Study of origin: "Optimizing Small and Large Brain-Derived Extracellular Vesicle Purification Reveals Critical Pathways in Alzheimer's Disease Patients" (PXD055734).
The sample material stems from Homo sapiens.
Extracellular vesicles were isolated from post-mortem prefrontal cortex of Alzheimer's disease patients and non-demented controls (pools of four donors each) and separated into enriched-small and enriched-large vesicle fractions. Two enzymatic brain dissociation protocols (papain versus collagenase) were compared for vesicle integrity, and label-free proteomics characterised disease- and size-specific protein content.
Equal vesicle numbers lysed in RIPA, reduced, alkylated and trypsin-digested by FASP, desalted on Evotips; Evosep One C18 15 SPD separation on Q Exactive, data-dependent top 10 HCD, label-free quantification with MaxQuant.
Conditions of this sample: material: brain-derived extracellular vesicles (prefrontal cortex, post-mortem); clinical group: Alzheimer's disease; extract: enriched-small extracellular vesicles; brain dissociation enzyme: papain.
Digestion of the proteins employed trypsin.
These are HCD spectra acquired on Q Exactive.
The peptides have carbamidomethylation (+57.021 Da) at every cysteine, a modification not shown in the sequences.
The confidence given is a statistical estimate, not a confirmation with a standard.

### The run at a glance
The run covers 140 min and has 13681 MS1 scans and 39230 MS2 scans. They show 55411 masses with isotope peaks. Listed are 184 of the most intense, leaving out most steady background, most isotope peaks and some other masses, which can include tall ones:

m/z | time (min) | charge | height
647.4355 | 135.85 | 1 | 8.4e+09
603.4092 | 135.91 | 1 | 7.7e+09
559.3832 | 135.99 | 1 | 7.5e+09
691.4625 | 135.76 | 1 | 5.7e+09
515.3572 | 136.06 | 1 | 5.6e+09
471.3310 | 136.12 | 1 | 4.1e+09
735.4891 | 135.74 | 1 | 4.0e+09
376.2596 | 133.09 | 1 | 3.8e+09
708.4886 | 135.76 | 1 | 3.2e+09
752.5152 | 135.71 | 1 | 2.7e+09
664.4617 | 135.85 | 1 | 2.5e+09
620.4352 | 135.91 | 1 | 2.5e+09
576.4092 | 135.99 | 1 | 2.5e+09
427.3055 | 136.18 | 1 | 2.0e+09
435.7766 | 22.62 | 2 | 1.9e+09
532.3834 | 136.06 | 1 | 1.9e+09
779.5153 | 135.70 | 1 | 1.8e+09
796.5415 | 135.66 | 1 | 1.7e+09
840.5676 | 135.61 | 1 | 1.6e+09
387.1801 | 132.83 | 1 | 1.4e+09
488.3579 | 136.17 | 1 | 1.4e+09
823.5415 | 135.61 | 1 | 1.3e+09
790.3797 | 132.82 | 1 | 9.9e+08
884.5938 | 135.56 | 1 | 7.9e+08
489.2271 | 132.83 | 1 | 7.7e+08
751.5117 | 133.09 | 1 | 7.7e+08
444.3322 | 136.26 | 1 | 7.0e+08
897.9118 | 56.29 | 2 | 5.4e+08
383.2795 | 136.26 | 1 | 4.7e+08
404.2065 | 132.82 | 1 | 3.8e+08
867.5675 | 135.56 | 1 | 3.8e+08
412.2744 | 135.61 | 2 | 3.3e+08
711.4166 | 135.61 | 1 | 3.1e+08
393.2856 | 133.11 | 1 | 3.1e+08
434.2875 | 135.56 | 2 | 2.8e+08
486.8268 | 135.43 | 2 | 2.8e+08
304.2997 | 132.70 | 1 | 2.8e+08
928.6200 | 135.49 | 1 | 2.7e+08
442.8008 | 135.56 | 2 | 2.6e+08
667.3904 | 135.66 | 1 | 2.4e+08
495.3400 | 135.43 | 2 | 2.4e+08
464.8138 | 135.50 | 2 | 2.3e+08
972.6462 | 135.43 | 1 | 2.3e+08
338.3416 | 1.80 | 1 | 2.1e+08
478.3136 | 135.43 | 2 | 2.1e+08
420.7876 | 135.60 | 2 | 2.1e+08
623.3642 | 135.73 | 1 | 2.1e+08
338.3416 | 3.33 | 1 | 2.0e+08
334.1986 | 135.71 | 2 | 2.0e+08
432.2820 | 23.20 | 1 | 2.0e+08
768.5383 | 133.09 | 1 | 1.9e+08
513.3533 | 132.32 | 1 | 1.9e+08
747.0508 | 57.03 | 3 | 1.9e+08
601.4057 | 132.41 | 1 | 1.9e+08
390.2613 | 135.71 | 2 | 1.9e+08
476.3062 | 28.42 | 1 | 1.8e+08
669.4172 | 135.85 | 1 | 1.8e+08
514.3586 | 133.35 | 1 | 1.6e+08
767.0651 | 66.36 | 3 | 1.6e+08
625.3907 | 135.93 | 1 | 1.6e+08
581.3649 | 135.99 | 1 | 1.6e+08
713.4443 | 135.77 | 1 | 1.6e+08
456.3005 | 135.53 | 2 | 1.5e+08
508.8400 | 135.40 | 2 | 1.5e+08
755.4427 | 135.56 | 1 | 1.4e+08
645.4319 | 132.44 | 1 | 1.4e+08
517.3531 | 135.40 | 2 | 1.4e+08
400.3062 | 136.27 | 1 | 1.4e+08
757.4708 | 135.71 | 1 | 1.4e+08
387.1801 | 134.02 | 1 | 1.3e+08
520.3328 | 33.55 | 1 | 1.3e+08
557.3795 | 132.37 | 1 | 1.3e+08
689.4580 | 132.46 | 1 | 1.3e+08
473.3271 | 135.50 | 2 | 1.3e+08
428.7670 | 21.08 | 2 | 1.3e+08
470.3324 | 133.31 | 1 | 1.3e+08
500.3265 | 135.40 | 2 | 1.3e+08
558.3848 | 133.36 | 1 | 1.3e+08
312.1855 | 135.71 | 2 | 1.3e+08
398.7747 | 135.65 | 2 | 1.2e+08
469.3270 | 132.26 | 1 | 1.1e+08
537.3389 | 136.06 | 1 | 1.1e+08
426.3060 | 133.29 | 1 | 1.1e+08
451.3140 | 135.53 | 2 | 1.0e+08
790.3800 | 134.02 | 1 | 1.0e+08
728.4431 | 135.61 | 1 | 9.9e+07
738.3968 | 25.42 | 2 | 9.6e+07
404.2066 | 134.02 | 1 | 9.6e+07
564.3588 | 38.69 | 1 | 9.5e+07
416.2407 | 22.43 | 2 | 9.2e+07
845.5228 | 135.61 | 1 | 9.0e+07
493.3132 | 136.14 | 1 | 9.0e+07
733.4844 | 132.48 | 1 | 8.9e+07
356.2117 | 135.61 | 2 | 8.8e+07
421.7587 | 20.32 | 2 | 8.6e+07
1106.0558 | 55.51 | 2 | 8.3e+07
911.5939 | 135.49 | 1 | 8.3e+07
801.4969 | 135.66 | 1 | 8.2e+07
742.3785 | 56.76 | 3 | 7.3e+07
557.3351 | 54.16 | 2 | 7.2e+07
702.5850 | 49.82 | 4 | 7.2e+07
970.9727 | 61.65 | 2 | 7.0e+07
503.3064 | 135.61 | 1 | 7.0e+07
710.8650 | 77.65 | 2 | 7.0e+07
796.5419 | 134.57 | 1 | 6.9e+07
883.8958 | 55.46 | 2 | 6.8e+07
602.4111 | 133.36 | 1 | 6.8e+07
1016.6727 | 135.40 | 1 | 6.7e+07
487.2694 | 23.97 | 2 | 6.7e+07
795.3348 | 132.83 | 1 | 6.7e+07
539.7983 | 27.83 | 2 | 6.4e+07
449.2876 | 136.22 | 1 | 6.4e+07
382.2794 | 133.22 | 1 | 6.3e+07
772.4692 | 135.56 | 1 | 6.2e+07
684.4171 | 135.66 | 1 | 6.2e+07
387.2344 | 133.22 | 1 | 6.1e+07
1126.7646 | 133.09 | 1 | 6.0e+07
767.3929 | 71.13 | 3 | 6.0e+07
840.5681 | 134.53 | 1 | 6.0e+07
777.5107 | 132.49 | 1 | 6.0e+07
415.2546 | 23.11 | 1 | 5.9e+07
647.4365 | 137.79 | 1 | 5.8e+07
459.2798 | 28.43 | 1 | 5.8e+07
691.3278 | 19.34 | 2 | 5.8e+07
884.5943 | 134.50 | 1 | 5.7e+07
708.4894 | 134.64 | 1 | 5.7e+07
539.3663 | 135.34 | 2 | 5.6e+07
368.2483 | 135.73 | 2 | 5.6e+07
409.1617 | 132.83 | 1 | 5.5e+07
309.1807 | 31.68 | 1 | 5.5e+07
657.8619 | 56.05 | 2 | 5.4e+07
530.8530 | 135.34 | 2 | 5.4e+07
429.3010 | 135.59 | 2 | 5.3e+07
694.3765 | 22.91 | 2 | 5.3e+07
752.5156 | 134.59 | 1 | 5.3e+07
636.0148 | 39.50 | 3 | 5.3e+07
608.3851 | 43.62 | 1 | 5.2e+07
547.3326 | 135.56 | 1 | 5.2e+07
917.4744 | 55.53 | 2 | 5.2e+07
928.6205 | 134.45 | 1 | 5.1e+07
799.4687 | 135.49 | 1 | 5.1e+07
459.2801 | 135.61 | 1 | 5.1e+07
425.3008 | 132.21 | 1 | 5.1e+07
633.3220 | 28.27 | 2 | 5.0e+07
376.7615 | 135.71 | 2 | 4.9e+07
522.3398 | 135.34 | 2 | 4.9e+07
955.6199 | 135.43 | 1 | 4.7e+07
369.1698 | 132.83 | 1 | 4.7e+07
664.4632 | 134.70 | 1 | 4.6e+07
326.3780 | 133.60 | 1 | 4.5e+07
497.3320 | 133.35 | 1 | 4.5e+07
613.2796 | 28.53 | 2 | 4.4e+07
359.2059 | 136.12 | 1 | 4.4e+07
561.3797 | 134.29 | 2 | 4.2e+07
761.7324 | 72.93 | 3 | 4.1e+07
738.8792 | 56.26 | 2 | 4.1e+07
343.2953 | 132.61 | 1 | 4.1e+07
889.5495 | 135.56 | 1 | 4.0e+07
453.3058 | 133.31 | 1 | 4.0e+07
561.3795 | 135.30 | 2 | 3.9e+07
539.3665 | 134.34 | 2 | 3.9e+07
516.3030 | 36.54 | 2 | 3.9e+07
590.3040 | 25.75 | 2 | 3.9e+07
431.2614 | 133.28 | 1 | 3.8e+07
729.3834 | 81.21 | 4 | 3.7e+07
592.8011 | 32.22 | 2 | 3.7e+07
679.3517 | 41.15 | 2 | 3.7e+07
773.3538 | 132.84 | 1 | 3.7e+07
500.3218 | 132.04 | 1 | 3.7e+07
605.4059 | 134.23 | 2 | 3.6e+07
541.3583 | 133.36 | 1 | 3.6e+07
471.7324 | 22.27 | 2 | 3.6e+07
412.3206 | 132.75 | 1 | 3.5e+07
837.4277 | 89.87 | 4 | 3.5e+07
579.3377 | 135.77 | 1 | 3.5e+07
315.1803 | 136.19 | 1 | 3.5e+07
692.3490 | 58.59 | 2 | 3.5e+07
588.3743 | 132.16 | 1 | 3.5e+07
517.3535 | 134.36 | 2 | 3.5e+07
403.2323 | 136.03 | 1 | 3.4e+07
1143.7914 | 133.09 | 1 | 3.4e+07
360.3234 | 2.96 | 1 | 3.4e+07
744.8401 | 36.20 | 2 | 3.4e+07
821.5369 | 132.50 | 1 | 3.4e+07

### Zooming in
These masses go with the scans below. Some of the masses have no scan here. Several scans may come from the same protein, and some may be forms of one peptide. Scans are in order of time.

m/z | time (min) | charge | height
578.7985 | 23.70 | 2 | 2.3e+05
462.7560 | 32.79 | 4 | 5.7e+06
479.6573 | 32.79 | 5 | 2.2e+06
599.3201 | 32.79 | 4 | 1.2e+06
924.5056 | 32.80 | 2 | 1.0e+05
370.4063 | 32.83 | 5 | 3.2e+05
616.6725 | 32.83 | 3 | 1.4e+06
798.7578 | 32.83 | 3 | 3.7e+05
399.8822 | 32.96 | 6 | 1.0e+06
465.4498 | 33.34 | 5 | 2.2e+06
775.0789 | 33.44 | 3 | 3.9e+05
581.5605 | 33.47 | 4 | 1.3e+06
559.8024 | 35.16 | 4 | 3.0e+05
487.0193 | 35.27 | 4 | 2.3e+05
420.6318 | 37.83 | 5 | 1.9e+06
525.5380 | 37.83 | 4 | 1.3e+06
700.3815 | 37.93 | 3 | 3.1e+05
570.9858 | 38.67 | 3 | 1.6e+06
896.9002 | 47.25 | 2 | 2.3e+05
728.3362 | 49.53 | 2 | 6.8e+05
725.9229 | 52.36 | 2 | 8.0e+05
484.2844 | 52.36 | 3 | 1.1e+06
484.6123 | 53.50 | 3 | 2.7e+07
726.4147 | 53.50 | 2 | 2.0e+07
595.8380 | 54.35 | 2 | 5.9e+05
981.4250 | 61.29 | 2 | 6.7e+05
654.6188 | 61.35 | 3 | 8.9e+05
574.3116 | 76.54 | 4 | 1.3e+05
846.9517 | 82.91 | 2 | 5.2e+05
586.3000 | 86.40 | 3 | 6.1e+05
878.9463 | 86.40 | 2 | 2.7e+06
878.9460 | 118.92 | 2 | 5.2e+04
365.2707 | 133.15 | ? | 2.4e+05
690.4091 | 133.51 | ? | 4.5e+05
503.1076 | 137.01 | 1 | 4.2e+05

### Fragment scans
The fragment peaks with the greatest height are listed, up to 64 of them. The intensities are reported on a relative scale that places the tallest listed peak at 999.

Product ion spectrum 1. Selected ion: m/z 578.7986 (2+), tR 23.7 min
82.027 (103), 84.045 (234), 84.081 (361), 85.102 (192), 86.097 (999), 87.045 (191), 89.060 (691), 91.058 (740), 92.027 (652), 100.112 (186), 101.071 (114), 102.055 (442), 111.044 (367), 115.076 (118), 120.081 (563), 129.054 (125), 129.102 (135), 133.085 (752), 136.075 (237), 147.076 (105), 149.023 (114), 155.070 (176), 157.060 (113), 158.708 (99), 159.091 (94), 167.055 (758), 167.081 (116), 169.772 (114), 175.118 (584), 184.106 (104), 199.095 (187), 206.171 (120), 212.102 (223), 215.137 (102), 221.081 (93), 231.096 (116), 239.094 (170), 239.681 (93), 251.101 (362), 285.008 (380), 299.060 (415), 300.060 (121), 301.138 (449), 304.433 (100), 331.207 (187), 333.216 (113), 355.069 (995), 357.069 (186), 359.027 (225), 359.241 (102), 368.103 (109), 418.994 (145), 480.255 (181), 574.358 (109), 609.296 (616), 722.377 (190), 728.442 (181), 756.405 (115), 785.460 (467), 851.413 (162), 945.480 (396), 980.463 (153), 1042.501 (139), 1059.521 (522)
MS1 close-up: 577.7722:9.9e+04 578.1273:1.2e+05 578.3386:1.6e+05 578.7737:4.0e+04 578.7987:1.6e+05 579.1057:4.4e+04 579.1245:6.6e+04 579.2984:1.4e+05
Best candidate: PNCGGNLLGVR (95%)
From: Aggrecan core protein (ACAN, P16112)
Peak labels: 175.118 -> y1 +R, 331.207 -> y3 +GV, 728.442 -> y7, 785.460 -> y8 +G, 212.102 -> b2 +PN, 1042.501 -> y10-NH3, 184.106 -> a2, 86.097 -> immonium L/I

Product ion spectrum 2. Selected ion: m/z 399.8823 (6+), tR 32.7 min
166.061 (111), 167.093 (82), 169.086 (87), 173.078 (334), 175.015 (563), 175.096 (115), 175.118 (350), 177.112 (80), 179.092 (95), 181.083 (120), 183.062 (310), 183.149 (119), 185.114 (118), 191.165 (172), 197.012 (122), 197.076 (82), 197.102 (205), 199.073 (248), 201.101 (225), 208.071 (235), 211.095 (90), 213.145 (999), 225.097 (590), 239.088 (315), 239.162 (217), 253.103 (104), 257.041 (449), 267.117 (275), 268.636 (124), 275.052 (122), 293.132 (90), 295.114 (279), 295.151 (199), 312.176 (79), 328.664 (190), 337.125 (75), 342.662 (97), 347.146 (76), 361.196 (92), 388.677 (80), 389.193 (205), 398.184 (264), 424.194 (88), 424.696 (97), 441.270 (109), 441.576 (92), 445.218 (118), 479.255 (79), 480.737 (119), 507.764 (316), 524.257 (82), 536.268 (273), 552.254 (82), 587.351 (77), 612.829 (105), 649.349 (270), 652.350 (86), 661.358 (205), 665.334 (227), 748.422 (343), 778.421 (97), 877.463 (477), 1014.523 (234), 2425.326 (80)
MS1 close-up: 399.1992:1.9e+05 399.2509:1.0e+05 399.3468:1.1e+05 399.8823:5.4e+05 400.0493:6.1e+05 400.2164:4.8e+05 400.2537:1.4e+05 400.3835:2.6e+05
Best candidate: ASHPGPHYLLPPIHEVIHSHR (99%)
From: Hyaluronan and proteoglycan link protein 2 (HAPLN2, Q9GZV7)
Peak labels: 175.118 -> y1 +R, 312.176 -> y2 +H, 536.268 -> y4 +HS, 268.636 -> y4 2+, 649.349 -> y5 +I, 748.422 -> y6 +V, 877.463 -> y7 +E, 1014.523 -> y8 +H, 507.764 -> y8 2+, 612.829 -> y10 2+ +PI, 661.358 -> y11 2+ +P, 342.662 -> b7 2+, 424.194 -> b8 2+ +Y, 480.737 -> b9 2+ +L, 295.151 -> y2-NH3, 652.350 -> y11-H2O 2+, 389.193 -> internal-HPGP, 398.184 -> internal-PHY, 552.254 -> internal-PGPHY, 665.334 -> internal-PGPHYL

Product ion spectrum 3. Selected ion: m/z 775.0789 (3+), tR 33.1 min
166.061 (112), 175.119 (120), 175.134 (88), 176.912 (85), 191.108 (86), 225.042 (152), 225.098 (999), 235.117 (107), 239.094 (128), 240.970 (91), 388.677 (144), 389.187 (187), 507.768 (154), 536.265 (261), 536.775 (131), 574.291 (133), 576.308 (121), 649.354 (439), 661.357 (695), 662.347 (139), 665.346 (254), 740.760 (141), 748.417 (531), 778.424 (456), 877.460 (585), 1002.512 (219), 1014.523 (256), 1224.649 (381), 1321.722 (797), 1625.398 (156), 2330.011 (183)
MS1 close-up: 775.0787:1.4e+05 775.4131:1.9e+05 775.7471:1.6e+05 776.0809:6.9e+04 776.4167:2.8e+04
Against scan 2, this peptide measures about 71.04 Da lighter. Recurring here: that scan's y1, y4, y5, y6, y7, y8, y8 2+ and y11 2+. Moved by the same mass, divided by the ion's charge: scan 2's b8 2+ to 388.677 (b7 2+ here).
Best candidate: SHPGPHYLLPPIHEVIHSHR (99%)
From: Hyaluronan and proteoglycan link protein 2 (HAPLN2, Q9GZV7)
Peak labels: 175.119 -> y1 +R, 536.265 -> y4 +HSH, 649.354 -> y5 +I, 748.417 -> y6 +V, 877.460 -> y7 +E, 1014.523 -> y8 +H, 507.768 -> y8 2+, 1224.649 -> y10 +PI, 1321.722 -> y11 +P, 661.357 -> y11 2+, 225.098 -> b2 +SH, 388.677 -> b7 2+, 1002.512 -> b9 +LL, 235.117 -> internal-HP, 576.308 -> internal-PIHEV

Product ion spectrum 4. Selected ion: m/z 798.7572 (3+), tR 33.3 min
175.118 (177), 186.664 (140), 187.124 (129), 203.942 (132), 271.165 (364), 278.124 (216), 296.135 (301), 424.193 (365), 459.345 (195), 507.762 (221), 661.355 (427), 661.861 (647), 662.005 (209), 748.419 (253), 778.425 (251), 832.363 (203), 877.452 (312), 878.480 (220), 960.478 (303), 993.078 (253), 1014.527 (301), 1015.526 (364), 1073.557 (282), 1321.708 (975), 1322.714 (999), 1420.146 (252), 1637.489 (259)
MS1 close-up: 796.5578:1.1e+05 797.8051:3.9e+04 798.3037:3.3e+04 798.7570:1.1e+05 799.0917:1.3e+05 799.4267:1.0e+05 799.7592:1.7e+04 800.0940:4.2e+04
The same neutral mass as scan 2, in a different charge state. The peaks in common include scan 2's b8 2+, y1, y6, y7, y8, y8 2+ and y11 2+.
Best candidate: ASHPGPHYLLPPIHEVIHSHR (90%)
From: Hyaluronan and proteoglycan link protein 2 (HAPLN2, Q9GZV7)
Peak labels: 175.118 -> y1 +R, 748.419 -> y6, 877.452 -> y7 +E, 1014.527 -> y8 +H, 507.762 -> y8 2+, 1321.708 -> y11 +PPI, 661.355 -> y11 2+, 296.135 -> b3 +ASH, 424.193 -> b8 2+, 960.478 -> b9 +L, 1073.557 -> b10 +L, 278.124 -> b3-H2O, 661.861 -> y11 2+ M+1, 1015.526 -> y8 M+1, 1322.714 -> y11 M+1

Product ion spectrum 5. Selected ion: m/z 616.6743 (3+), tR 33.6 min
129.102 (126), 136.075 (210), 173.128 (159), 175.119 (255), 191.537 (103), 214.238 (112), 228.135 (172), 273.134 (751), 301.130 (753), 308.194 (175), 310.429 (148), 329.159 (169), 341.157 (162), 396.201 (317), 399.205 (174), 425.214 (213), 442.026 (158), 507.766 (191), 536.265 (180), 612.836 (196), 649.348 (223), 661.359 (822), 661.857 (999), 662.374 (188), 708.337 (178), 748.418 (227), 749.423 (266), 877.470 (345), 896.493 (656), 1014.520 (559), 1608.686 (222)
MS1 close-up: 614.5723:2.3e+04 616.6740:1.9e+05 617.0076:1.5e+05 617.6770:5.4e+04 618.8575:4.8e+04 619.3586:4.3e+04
Against scan 3, the neutral mass is about 475.21 Da lighter. Shared peaks include that scan's y1, y4, y5, y6, y7, y8, y8 2+ and y11 2+.
Best candidate: HYLLPPIHEVIHSHR (99%)
From: Hyaluronan and proteoglycan link protein 2 (HAPLN2, Q9GZV7)
Peak labels: 175.119 -> y1 +R, 399.205 -> y3 +SH, 536.265 -> y4 +H, 649.348 -> y5 +I, 748.418 -> y6 +V, 877.470 -> y7 +E, 1014.520 -> y8 +H, 507.766 -> y8 2+, 612.836 -> y10 2+ +PI, 661.359 -> y11 2+ +P, 301.130 -> b2 +HY, 396.201 -> b3-H2O, 273.134 -> a2, 136.075 -> immonium Y, 661.857 -> y11 2+ M+1

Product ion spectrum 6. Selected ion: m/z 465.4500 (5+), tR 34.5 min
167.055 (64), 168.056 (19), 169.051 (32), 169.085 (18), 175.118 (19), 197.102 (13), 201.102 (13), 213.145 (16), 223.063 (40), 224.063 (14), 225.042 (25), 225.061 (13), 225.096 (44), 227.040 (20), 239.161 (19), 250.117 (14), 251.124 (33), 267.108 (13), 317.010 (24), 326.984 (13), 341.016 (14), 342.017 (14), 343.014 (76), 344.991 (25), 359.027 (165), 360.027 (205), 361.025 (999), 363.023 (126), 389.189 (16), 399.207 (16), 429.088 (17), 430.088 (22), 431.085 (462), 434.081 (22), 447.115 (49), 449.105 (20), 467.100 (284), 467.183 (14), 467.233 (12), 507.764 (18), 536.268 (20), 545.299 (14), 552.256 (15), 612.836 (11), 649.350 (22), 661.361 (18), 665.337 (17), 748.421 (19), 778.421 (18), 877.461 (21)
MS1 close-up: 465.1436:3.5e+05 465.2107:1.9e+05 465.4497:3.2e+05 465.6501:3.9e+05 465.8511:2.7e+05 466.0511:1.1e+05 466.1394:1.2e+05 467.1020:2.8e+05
Same neutral mass as scan 3, at another charge. Recurring here: that scan's b2, y1, y4, y5, y6, y7, y8 2+ and y11 2+.
Best candidate: SHPGPHYLLPPIHEVIHSHR (90%)
From: Hyaluronan and proteoglycan link protein 2 (HAPLN2, Q9GZV7)
Peak labels: 175.118 -> y1 +R, 399.207 -> y3 +SH, 536.268 -> y4 +H, 649.350 -> y5 +I, 748.421 -> y6 +V, 877.461 -> y7 +E, 507.764 -> y8 2+ +H, 612.836 -> y10 2+ +PI, 661.361 -> y11 2+ +P, 225.096 -> b2 +SH, 197.102 -> a2

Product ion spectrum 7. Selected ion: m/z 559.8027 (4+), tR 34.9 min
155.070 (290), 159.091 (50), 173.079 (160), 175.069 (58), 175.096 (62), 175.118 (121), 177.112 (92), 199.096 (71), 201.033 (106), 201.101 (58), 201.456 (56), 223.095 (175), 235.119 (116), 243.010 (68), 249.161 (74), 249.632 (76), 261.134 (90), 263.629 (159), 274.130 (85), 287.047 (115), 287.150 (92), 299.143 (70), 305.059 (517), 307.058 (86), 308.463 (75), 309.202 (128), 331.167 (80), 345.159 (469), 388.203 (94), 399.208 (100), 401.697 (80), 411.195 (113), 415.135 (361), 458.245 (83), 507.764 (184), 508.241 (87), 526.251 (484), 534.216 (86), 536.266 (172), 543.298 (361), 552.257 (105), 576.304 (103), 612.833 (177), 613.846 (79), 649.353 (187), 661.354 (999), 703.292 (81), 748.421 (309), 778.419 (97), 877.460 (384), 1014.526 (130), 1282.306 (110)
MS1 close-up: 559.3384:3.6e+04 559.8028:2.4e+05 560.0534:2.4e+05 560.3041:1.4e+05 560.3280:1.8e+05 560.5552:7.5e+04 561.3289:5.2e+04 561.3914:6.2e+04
Relative to scan 6, this peptide measures about 87.03 Da lighter. Shared peaks include scan 6's y3, y4, y5, y6, y7, y8 2+, y10 2+ and y11 2+.
Best candidate: HPGPHYLLPPIHEVIHSHR (99%)
From: Hyaluronan and proteoglycan link protein 2 (HAPLN2, Q9GZV7)
Peak labels: 175.118 -> y1 +R, 399.208 -> y3 +SH, 536.266 -> y4 +H, 649.353 -> y5 +I, 748.421 -> y6 +V, 877.460 -> y7 +E, 1014.526 -> y8 +H, 507.764 -> y8 2+, 612.833 -> y10 2+ +PI, 661.354 -> y11 2+ +P, 235.119 -> b2 +HP, 526.251 -> b5 +GPH, 263.629 -> b5 2+, 345.159 -> b6 2+ +Y, 401.697 -> b7 2+ +L, 458.245 -> b8 2+ +L, 274.130 -> b3-H2O, 508.241 -> b5-H2O, 552.257 -> internal-PGPHY

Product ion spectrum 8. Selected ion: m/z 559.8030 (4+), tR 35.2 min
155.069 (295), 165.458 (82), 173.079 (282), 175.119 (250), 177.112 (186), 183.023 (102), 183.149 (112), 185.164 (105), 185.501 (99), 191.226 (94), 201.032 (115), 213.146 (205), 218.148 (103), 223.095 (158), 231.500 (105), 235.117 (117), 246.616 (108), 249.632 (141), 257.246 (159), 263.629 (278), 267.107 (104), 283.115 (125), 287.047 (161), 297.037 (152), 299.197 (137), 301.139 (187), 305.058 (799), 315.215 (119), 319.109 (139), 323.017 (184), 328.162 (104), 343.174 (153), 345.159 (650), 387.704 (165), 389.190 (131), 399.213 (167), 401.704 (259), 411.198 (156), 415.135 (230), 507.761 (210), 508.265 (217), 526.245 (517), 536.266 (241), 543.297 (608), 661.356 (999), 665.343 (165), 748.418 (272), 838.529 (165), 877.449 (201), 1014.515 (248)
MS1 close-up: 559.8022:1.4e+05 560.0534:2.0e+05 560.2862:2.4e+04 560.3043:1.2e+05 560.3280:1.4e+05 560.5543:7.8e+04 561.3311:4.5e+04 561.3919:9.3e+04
Same precursor as scan 7 and at about the same time. The peaks in common include scan 7's y1, y3, y4, y6, y7, y8, y8 2+ and y11 2+.
Best candidate: HPGPHYLLPPIHEVIHSHR (99%)
From: Hyaluronan and proteoglycan link protein 2 (HAPLN2, Q9GZV7)
Peak labels: 175.119 -> y1 +R, 399.213 -> y3 +SH, 536.266 -> y4 +H, 748.418 -> y6 +VI, 877.449 -> y7 +E, 1014.515 -> y8 +H, 507.761 -> y8 2+, 661.356 -> y11 2+ +PPI, 235.117 -> b2 +HP, 389.190 -> b4 +GP, 526.245 -> b5 +H, 263.629 -> b5 2+, 345.159 -> b6 2+ +Y, 401.704 -> b7 2+ +L, 267.107 -> internal-HE, 508.265 -> y8 2+ M+1

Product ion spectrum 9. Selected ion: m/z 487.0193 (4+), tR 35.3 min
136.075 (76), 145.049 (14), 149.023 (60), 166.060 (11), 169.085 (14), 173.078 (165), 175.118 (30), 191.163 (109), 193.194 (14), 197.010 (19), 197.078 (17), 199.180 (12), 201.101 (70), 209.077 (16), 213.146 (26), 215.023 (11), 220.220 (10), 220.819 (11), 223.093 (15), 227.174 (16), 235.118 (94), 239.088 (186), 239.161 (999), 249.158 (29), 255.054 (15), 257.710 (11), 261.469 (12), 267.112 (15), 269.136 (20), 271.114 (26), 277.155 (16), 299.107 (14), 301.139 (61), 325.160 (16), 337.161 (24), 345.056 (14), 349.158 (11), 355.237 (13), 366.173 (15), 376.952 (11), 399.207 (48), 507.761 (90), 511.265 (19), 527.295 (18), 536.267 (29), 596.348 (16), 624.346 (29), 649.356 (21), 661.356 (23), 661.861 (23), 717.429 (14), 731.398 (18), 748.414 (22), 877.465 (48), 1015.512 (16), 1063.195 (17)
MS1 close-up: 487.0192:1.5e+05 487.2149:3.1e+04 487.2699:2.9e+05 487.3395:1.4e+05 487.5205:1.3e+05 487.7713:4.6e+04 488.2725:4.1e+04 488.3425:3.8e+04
Compared with scan 5, the neutral mass is about 97.05 Da heavier. Recurring here: that scan's y1, y3, y4, y5, y6, y7, y8 2+ and y11 2+.
Best candidate: PHYLLPPIHEVIHSHR (99%)
From: Hyaluronan and proteoglycan link protein 2 (HAPLN2, Q9GZV7)
Peak labels: 175.118 -> y1 +R, 399.207 -> y3 +SH, 536.267 -> y4 +H, 649.356 -> y5 +I, 748.414 -> y6 +V, 877.465 -> y7 +E, 507.761 -> y8 2+ +H, 661.356 -> y11 2+ +PPI, 235.118 -> b2 +PH, 511.265 -> b4 +YL, 624.346 -> b5 +L, 731.398 -> y6-NH3, 596.348 -> a5, 136.075 -> immonium Y, 661.861 -> y11 2+ M+1

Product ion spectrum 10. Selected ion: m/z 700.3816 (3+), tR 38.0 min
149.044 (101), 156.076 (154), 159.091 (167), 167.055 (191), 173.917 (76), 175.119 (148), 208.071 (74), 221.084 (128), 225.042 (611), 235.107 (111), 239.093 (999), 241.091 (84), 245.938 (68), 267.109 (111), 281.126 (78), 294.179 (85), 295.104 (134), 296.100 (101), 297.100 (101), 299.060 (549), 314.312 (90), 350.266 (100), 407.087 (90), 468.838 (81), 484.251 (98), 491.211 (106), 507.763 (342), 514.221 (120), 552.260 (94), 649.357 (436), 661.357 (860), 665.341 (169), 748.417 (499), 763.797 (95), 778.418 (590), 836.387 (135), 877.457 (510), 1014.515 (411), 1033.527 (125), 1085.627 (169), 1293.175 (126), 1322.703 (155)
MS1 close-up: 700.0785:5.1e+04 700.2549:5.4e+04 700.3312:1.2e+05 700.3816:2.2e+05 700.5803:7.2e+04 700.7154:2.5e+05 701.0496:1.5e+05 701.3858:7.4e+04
Compared with scan 7, this peptide measures about 137.06 Da lighter. The peaks in common include that scan's y1, y5, y6, y7, y8, y8 2+ and y11 2+.
Best candidate: PGPHYLLPPIHEVIHSHR (90%)
From: Hyaluronan and proteoglycan link protein 2 (HAPLN2, Q9GZV7)
Peak labels: 175.119 -> y1 +R, 649.357 -> y5, 748.417 -> y6 +V, 877.457 -> y7 +E, 1014.515 -> y8 +H, 507.763 -> y8 2+, 661.357 -> y11 2+ +PPI, 552.260 -> b5, 665.341 -> b6 +L, 778.418 -> b7 +L, 1085.627 -> b10 +PPI, 267.109 -> internal-HE

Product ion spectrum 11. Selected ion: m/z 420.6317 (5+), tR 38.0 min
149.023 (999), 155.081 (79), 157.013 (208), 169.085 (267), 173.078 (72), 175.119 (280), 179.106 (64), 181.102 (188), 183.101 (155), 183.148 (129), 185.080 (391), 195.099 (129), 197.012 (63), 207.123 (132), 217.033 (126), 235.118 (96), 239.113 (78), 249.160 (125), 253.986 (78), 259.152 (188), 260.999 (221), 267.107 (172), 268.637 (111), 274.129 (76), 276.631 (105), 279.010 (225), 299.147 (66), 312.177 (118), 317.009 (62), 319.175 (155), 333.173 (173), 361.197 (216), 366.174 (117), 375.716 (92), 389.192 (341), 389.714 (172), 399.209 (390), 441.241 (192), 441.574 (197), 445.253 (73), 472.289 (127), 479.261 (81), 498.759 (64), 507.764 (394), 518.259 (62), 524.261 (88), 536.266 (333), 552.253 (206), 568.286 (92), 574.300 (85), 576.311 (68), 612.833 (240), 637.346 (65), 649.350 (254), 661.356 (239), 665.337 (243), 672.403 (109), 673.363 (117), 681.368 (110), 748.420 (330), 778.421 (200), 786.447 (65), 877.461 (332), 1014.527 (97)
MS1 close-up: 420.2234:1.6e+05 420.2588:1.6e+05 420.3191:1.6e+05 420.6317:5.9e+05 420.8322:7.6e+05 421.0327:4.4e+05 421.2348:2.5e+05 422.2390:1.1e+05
Same neutral mass as scan 10, at another charge and at about the same time. Shared peaks include that scan's b7, y1, y5, y6, y7, y8, y8 2+ and y11 2+.
Best candidate: PGPHYLLPPIHEVIHSHR (99%)
From: Hyaluronan and proteoglycan link protein 2 (HAPLN2, Q9GZV7)
Peak labels: 175.119 -> y1 +R, 312.177 -> y2 +H, 399.209 -> y3 +S, 536.266 -> y4 +H, 268.637 -> y4 2+, 649.350 -> y5 +I, 748.420 -> y6 +V, 877.461 -> y7 +E, 1014.527 -> y8 +H, 507.764 -> y8 2+, 612.833 -> y10 2+ +PI, 661.356 -> y11 2+ +P, 441.241 -> y11 3+, 155.081 -> b2 +PG, 389.192 -> b4 +PH, 195.099 -> b4 2+, 552.253 -> b5 +Y, 276.631 -> b5 2+, 665.337 -> b6 +L, 333.173 -> b6 2+, 778.421 -> b7 +L, 389.714 -> b7 2+, 518.259 -> y4-H2O, 498.759 -> y8-H2O 2+, 361.197 -> a4, 524.261 -> a5, 637.346 -> a6, 207.123 -> internal-PH-CO, 235.118 -> internal-PH, 239.113 -> internal-HE-CO, 267.107 -> internal-HE, 366.174 -> internal-HEV, 445.253 -> internal-PPIH, 479.261 -> internal-IHEV, 574.300 -> internal-PPIHE, 576.311 -> internal-PIHEV, 673.363 -> internal-PPIHEV, 441.574 -> y11 3+ M+1

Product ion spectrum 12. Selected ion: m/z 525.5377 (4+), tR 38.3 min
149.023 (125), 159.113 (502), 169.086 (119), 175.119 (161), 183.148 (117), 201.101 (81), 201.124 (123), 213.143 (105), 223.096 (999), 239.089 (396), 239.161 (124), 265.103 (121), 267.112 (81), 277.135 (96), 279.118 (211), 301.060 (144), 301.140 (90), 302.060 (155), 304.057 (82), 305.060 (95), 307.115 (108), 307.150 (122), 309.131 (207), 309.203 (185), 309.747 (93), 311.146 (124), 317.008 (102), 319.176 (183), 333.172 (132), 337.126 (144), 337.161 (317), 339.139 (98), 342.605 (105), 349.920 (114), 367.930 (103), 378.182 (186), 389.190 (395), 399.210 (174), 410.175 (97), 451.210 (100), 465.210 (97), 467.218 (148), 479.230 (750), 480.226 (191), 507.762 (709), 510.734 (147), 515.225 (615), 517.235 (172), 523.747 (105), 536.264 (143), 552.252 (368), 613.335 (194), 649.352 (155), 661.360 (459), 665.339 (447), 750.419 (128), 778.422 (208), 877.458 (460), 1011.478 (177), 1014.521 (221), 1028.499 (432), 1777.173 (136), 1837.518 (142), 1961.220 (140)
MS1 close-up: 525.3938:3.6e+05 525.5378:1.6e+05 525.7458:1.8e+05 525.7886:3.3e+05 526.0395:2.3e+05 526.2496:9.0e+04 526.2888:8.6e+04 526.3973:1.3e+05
Same neutral mass as scan 11, in a different charge state and at about the same time. Recurring here: that scan's y1, y3, y4, y5, y7, y8, y8 2+ and y11 2+.
Best candidate: PGPHYLLPPIHEVIHSHR (99%)
From: Hyaluronan and proteoglycan link protein 2 (HAPLN2, Q9GZV7)
Peak labels: 175.119 -> y1 +R, 399.210 -> y3 +SH, 536.264 -> y4 +H, 649.352 -> y5 +I, 877.458 -> y7 +EV, 1014.521 -> y8 +H, 507.762 -> y8 2+, 661.360 -> y11 2+ +PPI, 389.190 -> b4, 552.252 -> b5 +Y, 665.339 -> b6 +L, 333.172 -> b6 2+, 778.422 -> b7 +L

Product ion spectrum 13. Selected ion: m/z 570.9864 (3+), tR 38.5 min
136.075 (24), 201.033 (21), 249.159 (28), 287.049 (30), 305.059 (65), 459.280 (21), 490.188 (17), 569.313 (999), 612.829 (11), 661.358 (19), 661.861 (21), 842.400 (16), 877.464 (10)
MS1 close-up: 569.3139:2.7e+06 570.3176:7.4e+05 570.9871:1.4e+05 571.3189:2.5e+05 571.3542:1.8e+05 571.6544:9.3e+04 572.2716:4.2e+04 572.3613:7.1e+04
Relative to scan 5, the neutral mass is about 137.06 Da lighter. The peaks in common include that scan's y7, y10 2+ and y11 2+.
Best candidate: YLLPPIHEVIHSHR (60%)
From: Hyaluronan and proteoglycan link protein 2 (HAPLN2, Q9GZV7), if the peptide is right
Peak labels: 877.464 -> y7, 612.829 -> y10 2+ +PIH, 661.358 -> y11 2+ +P, 249.159 -> a2, 136.075 -> immonium Y, 661.861 -> y11 2+ M+1

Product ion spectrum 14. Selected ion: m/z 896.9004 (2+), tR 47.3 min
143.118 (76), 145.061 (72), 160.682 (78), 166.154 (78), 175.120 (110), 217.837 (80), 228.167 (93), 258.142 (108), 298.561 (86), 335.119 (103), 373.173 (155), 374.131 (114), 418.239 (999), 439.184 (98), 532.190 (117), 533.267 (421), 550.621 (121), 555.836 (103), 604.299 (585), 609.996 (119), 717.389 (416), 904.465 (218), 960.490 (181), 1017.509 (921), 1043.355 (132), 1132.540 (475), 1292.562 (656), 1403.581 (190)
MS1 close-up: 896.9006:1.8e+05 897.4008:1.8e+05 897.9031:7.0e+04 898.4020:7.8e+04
Best candidate: SGLDQCDGGWLADGSVR (99%)
From: Hyaluronan and proteoglycan link protein 2 (HAPLN2, Q9GZV7)
Peak labels: 175.120 -> y1 +R, 418.239 -> y4 +GSV, 533.267 -> y5 +D, 604.299 -> y6 +A, 717.389 -> y7 +L, 960.490 -> y9 +GW, 1017.509 -> y10 +G, 1132.540 -> y11 +D, 1292.562 -> y12 +C, 145.061 -> b2 +SG, 258.142 -> b3 +L, 373.173 -> b4 +D, 1403.581 -> y13-NH3

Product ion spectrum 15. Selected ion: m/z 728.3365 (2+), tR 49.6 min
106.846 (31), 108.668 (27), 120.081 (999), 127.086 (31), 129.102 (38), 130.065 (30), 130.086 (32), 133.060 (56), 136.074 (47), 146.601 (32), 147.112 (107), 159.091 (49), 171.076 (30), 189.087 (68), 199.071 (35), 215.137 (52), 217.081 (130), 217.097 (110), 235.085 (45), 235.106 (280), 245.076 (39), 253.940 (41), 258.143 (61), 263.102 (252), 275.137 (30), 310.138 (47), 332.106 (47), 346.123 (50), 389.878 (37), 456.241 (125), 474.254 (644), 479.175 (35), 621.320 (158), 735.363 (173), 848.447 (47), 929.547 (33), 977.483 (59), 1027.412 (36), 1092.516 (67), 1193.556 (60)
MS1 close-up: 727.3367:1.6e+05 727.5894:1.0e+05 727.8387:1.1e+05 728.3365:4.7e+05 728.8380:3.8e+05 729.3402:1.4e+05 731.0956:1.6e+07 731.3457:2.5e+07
Best candidate: FDTDELNFPTEK (99%)
From: Sodium/potassium-transporting ATPase subunit alpha-2 (ATP1A2, P50993)
Peak labels: 147.112 -> y1 +K, 474.254 -> y4 +PTE, 621.320 -> y5 +F, 735.363 -> y6 +N, 848.447 -> y7 +L, 977.483 -> y8 +E, 1092.516 -> y9 +D, 1193.556 -> y10 +T, 263.102 -> b2 +FD, 479.175 -> b4 +TD, 129.102 -> y1-H2O, 130.086 -> y1-NH3, 258.143 -> y2-H2O, 456.241 -> y4-H2O, 235.106 -> a2, 189.087 -> internal-DT-CO, 199.071 -> internal-DT-H2O, 217.081 -> internal-DT, 245.076 -> internal-DE, 332.106 -> internal-DTD, 346.123 -> internal-TDE, 120.081 -> immonium F

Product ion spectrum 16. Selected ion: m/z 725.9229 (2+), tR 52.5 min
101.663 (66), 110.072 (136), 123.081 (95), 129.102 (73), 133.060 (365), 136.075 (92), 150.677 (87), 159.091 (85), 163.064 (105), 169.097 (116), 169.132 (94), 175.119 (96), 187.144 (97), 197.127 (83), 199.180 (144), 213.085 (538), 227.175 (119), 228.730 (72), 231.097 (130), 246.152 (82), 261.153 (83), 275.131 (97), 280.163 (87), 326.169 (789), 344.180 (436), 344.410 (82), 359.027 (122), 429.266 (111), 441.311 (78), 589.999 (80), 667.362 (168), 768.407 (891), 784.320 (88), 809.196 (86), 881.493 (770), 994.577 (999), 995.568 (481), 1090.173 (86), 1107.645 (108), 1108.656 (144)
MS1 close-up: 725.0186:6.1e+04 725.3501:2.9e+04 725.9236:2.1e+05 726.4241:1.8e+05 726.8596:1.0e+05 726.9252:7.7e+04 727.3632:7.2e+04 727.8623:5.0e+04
Best candidate: ETLILITNGLHAR (99%)
From: Hyaluronan and proteoglycan link protein 2 (HAPLN2, Q9GZV7)
Peak labels: 175.119 -> y1 +R, 246.152 -> y2 +A, 667.362 -> y6, 768.407 -> y7 +T, 881.493 -> y8 +I, 994.577 -> y9 +L, 231.097 -> b2 +ET, 344.180 -> b3 +L, 213.085 -> b2-H2O, 326.169 -> b3-H2O, 199.180 -> internal-LI-CO, 227.175 -> internal-LI, 110.072 -> immonium H

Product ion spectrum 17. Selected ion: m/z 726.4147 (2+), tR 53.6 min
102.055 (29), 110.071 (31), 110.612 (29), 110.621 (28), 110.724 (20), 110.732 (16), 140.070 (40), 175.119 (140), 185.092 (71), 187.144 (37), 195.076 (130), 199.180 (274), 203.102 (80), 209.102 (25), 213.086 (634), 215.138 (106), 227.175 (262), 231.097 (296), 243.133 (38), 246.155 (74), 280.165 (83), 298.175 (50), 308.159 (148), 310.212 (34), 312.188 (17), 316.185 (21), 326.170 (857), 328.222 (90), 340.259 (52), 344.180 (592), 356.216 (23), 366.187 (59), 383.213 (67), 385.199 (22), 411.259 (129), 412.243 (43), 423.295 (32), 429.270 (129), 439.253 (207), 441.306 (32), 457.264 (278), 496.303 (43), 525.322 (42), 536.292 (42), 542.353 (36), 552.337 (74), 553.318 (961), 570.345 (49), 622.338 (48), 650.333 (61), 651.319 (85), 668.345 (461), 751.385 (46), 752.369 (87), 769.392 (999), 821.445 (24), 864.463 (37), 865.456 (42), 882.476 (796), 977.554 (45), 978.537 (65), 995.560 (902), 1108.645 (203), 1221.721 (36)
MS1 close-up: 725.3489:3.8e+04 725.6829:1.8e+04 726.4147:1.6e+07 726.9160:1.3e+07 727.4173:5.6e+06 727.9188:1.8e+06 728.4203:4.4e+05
Compared with scan 16, this peptide measures about 0.98 Da heavier. The peaks in common include scan 16's b2, b3, y1 and y2. Moved by the same mass: scan 16's y6 to 668.345, y7 to 769.392, y8 to 882.476, y9 to 995.560.
Best candidate: ETLILITN(deam)GLHAR (99%)
From: Hyaluronan and proteoglycan link protein 2 (HAPLN2, Q9GZV7)
Peak labels: 175.119 -> y1 +R, 246.155 -> y2 +A, 383.213 -> y3 +H, 553.318 -> y5 +GL, 668.345 -> y6 +N(deam), 769.392 -> y7 +T, 385.199 -> y7 2+, 882.476 -> y8 +I, 995.560 -> y9 +L, 1108.645 -> y10 +I, 1221.721 -> y11 +L, 231.097 -> b2 +ET, 344.180 -> b3 +L, 457.264 -> b4 +I, 570.345 -> b5 +L, 366.187 -> y3-NH3, 536.292 -> y5-NH3, 651.319 -> y6-NH3, 751.385 -> y7-H2O, 752.369 -> y7-NH3, 864.463 -> y8-H2O, 865.456 -> y8-NH3, 977.554 -> y9-H2O, 978.537 -> y9-NH3, 213.086 -> b2-H2O, 326.170 -> b3-H2O, 439.253 -> b4-H2O, 552.337 -> b5-H2O, 102.055 -> a1, 203.102 -> a2, 316.185 -> a3, 429.270 -> a4, 542.353 -> a5, 187.144 -> internal-TL-CO, 199.180 -> internal-LI-CO, 209.102 -> internal-HA, 215.138 -> internal-TL, 227.175 -> internal-LI, 310.212 -> internal-TLI-H2O, 328.222 -> internal-TLI, 340.259 -> internal-LIL, 441.306 -> internal-TLIL, 110.071 -> immonium H

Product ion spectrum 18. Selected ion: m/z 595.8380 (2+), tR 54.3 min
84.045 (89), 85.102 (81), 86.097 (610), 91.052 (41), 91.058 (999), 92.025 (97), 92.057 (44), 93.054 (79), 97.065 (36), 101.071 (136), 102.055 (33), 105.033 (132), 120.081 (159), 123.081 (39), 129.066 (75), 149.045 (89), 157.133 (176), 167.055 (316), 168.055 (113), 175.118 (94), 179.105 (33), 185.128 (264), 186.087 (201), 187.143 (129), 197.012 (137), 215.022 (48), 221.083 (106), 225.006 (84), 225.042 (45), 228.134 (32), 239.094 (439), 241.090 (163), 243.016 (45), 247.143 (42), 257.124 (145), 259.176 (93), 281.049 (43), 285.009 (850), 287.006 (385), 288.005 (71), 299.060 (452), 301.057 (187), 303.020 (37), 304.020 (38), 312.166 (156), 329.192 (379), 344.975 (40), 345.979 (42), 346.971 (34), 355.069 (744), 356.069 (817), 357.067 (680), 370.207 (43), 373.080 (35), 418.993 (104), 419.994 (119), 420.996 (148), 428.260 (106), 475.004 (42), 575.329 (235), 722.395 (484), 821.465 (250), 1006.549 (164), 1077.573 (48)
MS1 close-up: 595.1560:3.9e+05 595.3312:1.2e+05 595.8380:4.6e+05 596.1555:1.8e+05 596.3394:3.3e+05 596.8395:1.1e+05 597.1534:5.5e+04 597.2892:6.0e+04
Best candidate: LAGQVFFVPGR (99%)
From: Hyaluronan and proteoglycan link protein 2 (HAPLN2, Q9GZV7)
Peak labels: 175.118 -> y1 +R, 329.192 -> y3 +PG, 428.260 -> y4 +V, 575.329 -> y5 +F, 722.395 -> y6 +F, 821.465 -> y7 +V, 1006.549 -> y9 +GQ, 1077.573 -> y10 +A, 185.128 -> b2 +LA, 370.207 -> b4 +GQ, 312.166 -> y3-NH3, 157.133 -> a2, 257.124 -> internal-AGQ, 84.045 -> immonium Q-NH3, 86.097 -> immonium L/I, 101.071 -> immonium Q, 120.081 -> immonium F

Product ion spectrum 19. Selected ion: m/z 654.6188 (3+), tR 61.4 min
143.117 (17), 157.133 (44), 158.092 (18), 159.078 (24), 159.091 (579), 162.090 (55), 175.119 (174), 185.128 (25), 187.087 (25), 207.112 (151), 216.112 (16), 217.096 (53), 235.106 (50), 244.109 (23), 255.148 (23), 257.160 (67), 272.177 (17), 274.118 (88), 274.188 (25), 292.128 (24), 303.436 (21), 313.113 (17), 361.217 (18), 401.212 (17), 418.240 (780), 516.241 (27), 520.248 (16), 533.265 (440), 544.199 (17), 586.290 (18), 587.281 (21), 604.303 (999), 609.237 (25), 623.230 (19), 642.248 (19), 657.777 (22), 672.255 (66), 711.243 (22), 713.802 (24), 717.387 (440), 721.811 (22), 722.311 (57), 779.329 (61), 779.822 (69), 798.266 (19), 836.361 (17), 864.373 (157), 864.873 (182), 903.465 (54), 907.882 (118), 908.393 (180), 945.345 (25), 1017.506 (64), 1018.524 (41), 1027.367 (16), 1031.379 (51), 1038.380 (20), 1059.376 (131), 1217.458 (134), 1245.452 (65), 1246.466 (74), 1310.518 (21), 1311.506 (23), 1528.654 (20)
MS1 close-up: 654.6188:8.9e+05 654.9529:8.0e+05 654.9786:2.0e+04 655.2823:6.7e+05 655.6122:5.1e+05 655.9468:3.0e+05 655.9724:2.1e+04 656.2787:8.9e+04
Compared with scan 14, the neutral mass is about 169.05 Da heavier. Shared peaks include that scan's y1, y4, y5, y6, y7 and y10.
Best candidate: FSGLDQCDGGWLADGSVR, carrying a sodium ion in place of a proton (+21.982 Da) at an undetermined site (90%)
From: Hyaluronan and proteoglycan link protein 2 (HAPLN2, Q9GZV7)
Peak labels: 175.119 -> y1 +R, 274.188 -> y2 +V, 361.217 -> y3 +S, 418.240 -> y4 +G, 533.265 -> y5 +D, 604.303 -> y6 +A, 717.387 -> y7 +L, 903.465 -> y8 +W, 1017.506 -> y10 +GG, 657.777 -> y12 2+ +CD(na), 721.811 -> y13 2+ +Q, 779.329 -> y14 2+ +D, 864.373 -> y16 2+ +GL, 907.882 -> y17 2+ +S, 235.106 -> b2 +FS, 292.128 -> b3 +G, 945.345 -> b8, 1059.376 -> b10 +GG, 1245.452 -> b11 +W, 158.092 -> y1-NH3, 257.160 -> y2-NH3, 401.212 -> y4-NH3, 516.241 -> y5-NH3, 586.290 -> y6-H2O, 587.281 -> y6-NH3, 217.096 -> b2-H2O, 274.118 -> b3-H2O, 207.112 -> a2, 1031.379 -> a10, 1217.458 -> a11, 157.133 -> internal-LA-CO, 185.128 -> internal-LA, 216.112 -> internal-GW-CO, 244.109 -> internal-GW, 159.091 -> immonium W, 864.873 -> y16 2+ M+1, 1246.466 -> b11 M+1

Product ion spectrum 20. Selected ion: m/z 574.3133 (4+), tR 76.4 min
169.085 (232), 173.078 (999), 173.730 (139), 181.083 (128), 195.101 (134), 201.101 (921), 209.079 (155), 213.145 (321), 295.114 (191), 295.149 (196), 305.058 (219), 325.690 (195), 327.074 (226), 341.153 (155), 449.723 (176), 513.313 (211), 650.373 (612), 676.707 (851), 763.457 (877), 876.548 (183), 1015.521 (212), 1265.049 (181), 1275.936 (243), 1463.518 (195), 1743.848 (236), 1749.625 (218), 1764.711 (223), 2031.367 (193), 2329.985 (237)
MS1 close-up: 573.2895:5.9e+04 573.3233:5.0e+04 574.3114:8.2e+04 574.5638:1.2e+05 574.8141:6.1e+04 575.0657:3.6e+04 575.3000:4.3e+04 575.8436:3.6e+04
Best candidate: (ac)-GAPPGYRPSAWVHLLHQLPR (60%)
From: Protein tweety homolog 1 (TTYH1, Q9H313), if the peptide is right
Peak labels: 513.313 -> y4, 650.373 -> y5 +H, 325.690 -> y5 2+, 763.457 -> y6 +L, 876.548 -> y7 +L

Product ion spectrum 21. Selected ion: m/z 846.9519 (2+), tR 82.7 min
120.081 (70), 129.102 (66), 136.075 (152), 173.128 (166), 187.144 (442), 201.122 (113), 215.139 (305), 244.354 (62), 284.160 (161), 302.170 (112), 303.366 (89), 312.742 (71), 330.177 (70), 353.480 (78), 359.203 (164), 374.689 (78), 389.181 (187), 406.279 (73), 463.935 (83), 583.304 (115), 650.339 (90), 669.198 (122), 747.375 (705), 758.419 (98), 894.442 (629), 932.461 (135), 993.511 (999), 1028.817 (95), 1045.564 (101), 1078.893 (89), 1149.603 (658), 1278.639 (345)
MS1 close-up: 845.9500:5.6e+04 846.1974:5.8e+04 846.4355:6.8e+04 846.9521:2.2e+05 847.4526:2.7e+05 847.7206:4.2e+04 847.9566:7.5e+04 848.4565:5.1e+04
Best candidate: TLSLEGVVFPYQPSR (99%)
From: Hyaluronan and proteoglycan link protein 2 (HAPLN2, Q9GZV7)
Peak labels: 359.203 -> y3 +PSR, 747.375 -> y6 +PYQ, 894.442 -> y7 +F, 993.511 -> y8 +V, 1149.603 -> y10 +GV, 1278.639 -> y11 +E, 215.139 -> b2 +TL, 302.170 -> b3 +S, 284.160 -> b3-H2O, 583.304 -> b6-H2O, 187.144 -> a2, 173.128 -> internal-LS-CO, 201.122 -> internal-LS, 389.181 -> internal-PYQ, 120.081 -> immonium F, 136.075 -> immonium Y

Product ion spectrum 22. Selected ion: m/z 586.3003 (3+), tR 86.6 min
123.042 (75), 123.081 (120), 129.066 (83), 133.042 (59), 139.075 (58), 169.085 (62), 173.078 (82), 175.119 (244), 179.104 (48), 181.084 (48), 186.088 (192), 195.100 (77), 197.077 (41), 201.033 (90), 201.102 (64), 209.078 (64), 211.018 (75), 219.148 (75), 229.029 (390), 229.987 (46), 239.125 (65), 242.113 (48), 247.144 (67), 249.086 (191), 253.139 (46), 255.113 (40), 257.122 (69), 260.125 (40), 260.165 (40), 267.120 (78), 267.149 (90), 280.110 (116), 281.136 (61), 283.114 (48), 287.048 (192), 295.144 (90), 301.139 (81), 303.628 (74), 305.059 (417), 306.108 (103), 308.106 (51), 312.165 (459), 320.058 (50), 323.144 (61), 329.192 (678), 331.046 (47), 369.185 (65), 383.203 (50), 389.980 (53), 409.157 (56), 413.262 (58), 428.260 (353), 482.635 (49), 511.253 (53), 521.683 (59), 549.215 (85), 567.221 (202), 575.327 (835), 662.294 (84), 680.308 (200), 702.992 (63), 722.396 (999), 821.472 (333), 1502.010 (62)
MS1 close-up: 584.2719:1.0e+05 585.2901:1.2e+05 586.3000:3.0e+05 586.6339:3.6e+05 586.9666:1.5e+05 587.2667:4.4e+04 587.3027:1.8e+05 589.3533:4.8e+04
Against scan 18, the neutral mass is about 566.22 Da heavier. The peaks in common include scan 18's y1, y3, y4, y5, y6 and y7.
Best candidate: CFTSALAGQVFFVPGR (99%)
From: Hyaluronan and proteoglycan link protein 2 (HAPLN2, Q9GZV7)
Peak labels: 175.119 -> y1 +R, 329.192 -> y3 +PG, 428.260 -> y4 +V, 575.327 -> y5 +F, 722.396 -> y6 +F, 821.472 -> y7 +V, 308.106 -> b2 +CF, 409.157 -> b3 +T, 567.221 -> b5 +SA, 680.308 -> b6 +L, 312.165 -> y3-NH3, 549.215 -> b5-H2O, 662.294 -> b6-H2O, 133.042 -> a1, 280.110 -> a2, 129.066 -> internal-AG, 186.088 -> internal-GQ, 219.148 -> internal-VF-CO, 242.113 -> internal-TSA-H2O, 247.144 -> internal-VF, 257.122 -> internal-AGQ, 260.125 -> internal-TSA, 267.149 -> internal-FF-CO, 295.144 -> internal-FF

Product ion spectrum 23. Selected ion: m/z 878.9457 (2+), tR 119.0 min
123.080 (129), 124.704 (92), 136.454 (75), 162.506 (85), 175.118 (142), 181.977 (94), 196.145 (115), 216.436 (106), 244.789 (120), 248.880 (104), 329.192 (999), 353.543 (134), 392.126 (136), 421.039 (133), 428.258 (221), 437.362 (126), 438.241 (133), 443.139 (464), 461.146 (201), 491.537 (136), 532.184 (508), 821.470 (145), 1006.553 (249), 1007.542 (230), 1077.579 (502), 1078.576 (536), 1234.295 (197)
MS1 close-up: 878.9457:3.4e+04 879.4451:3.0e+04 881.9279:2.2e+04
Same neutral mass as scan 22, at another charge, but 32 min later. Recurring here: scan 22's y1, y3, y4 and y7.
Best candidate: CFTSALAGQVFFVPGR (90%)
From: Hyaluronan and proteoglycan link protein 2 (HAPLN2, Q9GZV7)
Peak labels: 175.118 -> y1 +R, 329.192 -> y3 +PG, 428.258 -> y4 +V, 821.470 -> y7 +VFF, 1006.553 -> y9 +GQ, 1077.579 -> y10 +A, 1078.576 -> y10 M+1

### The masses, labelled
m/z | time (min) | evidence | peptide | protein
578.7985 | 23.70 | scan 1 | PNCGGNLLGVR | ACAN
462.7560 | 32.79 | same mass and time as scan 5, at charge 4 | HYLLPPIHEVIHSHR | HAPLN2
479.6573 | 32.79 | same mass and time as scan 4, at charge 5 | ASHPGPHYLLPPIHEVIHSHR | HAPLN2
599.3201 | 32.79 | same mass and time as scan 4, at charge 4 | ASHPGPHYLLPPIHEVIHSHR | HAPLN2
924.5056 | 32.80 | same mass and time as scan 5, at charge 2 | HYLLPPIHEVIHSHR | HAPLN2
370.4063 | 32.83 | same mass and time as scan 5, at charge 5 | HYLLPPIHEVIHSHR | HAPLN2
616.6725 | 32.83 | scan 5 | HYLLPPIHEVIHSHR | HAPLN2
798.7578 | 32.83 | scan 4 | ASHPGPHYLLPPIHEVIHSHR | HAPLN2
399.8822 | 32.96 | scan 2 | ASHPGPHYLLPPIHEVIHSHR | HAPLN2
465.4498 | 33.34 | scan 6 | SHPGPHYLLPPIHEVIHSHR | HAPLN2
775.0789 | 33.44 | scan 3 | SHPGPHYLLPPIHEVIHSHR | HAPLN2
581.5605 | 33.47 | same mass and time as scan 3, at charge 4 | SHPGPHYLLPPIHEVIHSHR | HAPLN2
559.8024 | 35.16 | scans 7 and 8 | HPGPHYLLPPIHEVIHSHR | HAPLN2
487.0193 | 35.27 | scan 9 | PHYLLPPIHEVIHSHR | HAPLN2
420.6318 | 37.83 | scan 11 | PGPHYLLPPIHEVIHSHR | HAPLN2
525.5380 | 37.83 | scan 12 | PGPHYLLPPIHEVIHSHR | HAPLN2
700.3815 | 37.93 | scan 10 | PGPHYLLPPIHEVIHSHR | HAPLN2
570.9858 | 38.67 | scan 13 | YLLPPIHEVIHSHR (uncertain) | HAPLN2, if the peptide is right
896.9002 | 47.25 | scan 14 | SGLDQCDGGWLADGSVR | HAPLN2
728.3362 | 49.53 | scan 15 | FDTDELNFPTEK | ATP1A2
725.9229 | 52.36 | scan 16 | ETLILITNGLHAR | HAPLN2
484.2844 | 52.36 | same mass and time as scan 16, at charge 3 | ETLILITNGLHAR | HAPLN2
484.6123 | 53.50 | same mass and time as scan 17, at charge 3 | ETLILITN(deam)GLHAR | HAPLN2
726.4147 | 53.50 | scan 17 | ETLILITN(deam)GLHAR | HAPLN2
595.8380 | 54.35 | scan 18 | LAGQVFFVPGR | HAPLN2
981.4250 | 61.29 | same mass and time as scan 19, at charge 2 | FSGLDQCDGGWLADGSVR with a sodium ion in place of a proton (+21.982 Da); the site is not settled | HAPLN2
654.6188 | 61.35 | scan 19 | FSGLDQCDGGWLADGSVR with a sodium ion in place of a proton (+21.982 Da) (unlocalised) | HAPLN2
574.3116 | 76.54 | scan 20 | (ac)-GAPPGYRPSAWVHLLHQLPR (uncertain) | TTYH1, if the peptide is right
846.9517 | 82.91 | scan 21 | TLSLEGVVFPYQPSR | HAPLN2
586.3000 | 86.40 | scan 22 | CFTSALAGQVFFVPGR | HAPLN2
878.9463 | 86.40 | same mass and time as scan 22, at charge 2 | CFTSALAGQVFFVPGR | HAPLN2
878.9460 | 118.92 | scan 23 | CFTSALAGQVFFVPGR | HAPLN2
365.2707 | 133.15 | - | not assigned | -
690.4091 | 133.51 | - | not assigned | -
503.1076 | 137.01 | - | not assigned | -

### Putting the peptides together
- Scans 2, 3, 4, 5, 6, 7, 8, 9, 10, 11, 12, 14, 16, 17, 18, 19, 21, 22 and 23: 12 peptides of Hyaluronan and proteoglycan link protein 2 (HAPLN2, Q9GZV7). These scans cover residues 29-49, 80-92, 142-156, 240-255 and 284-301 of its 340 residues. Scan 13 may belong here too.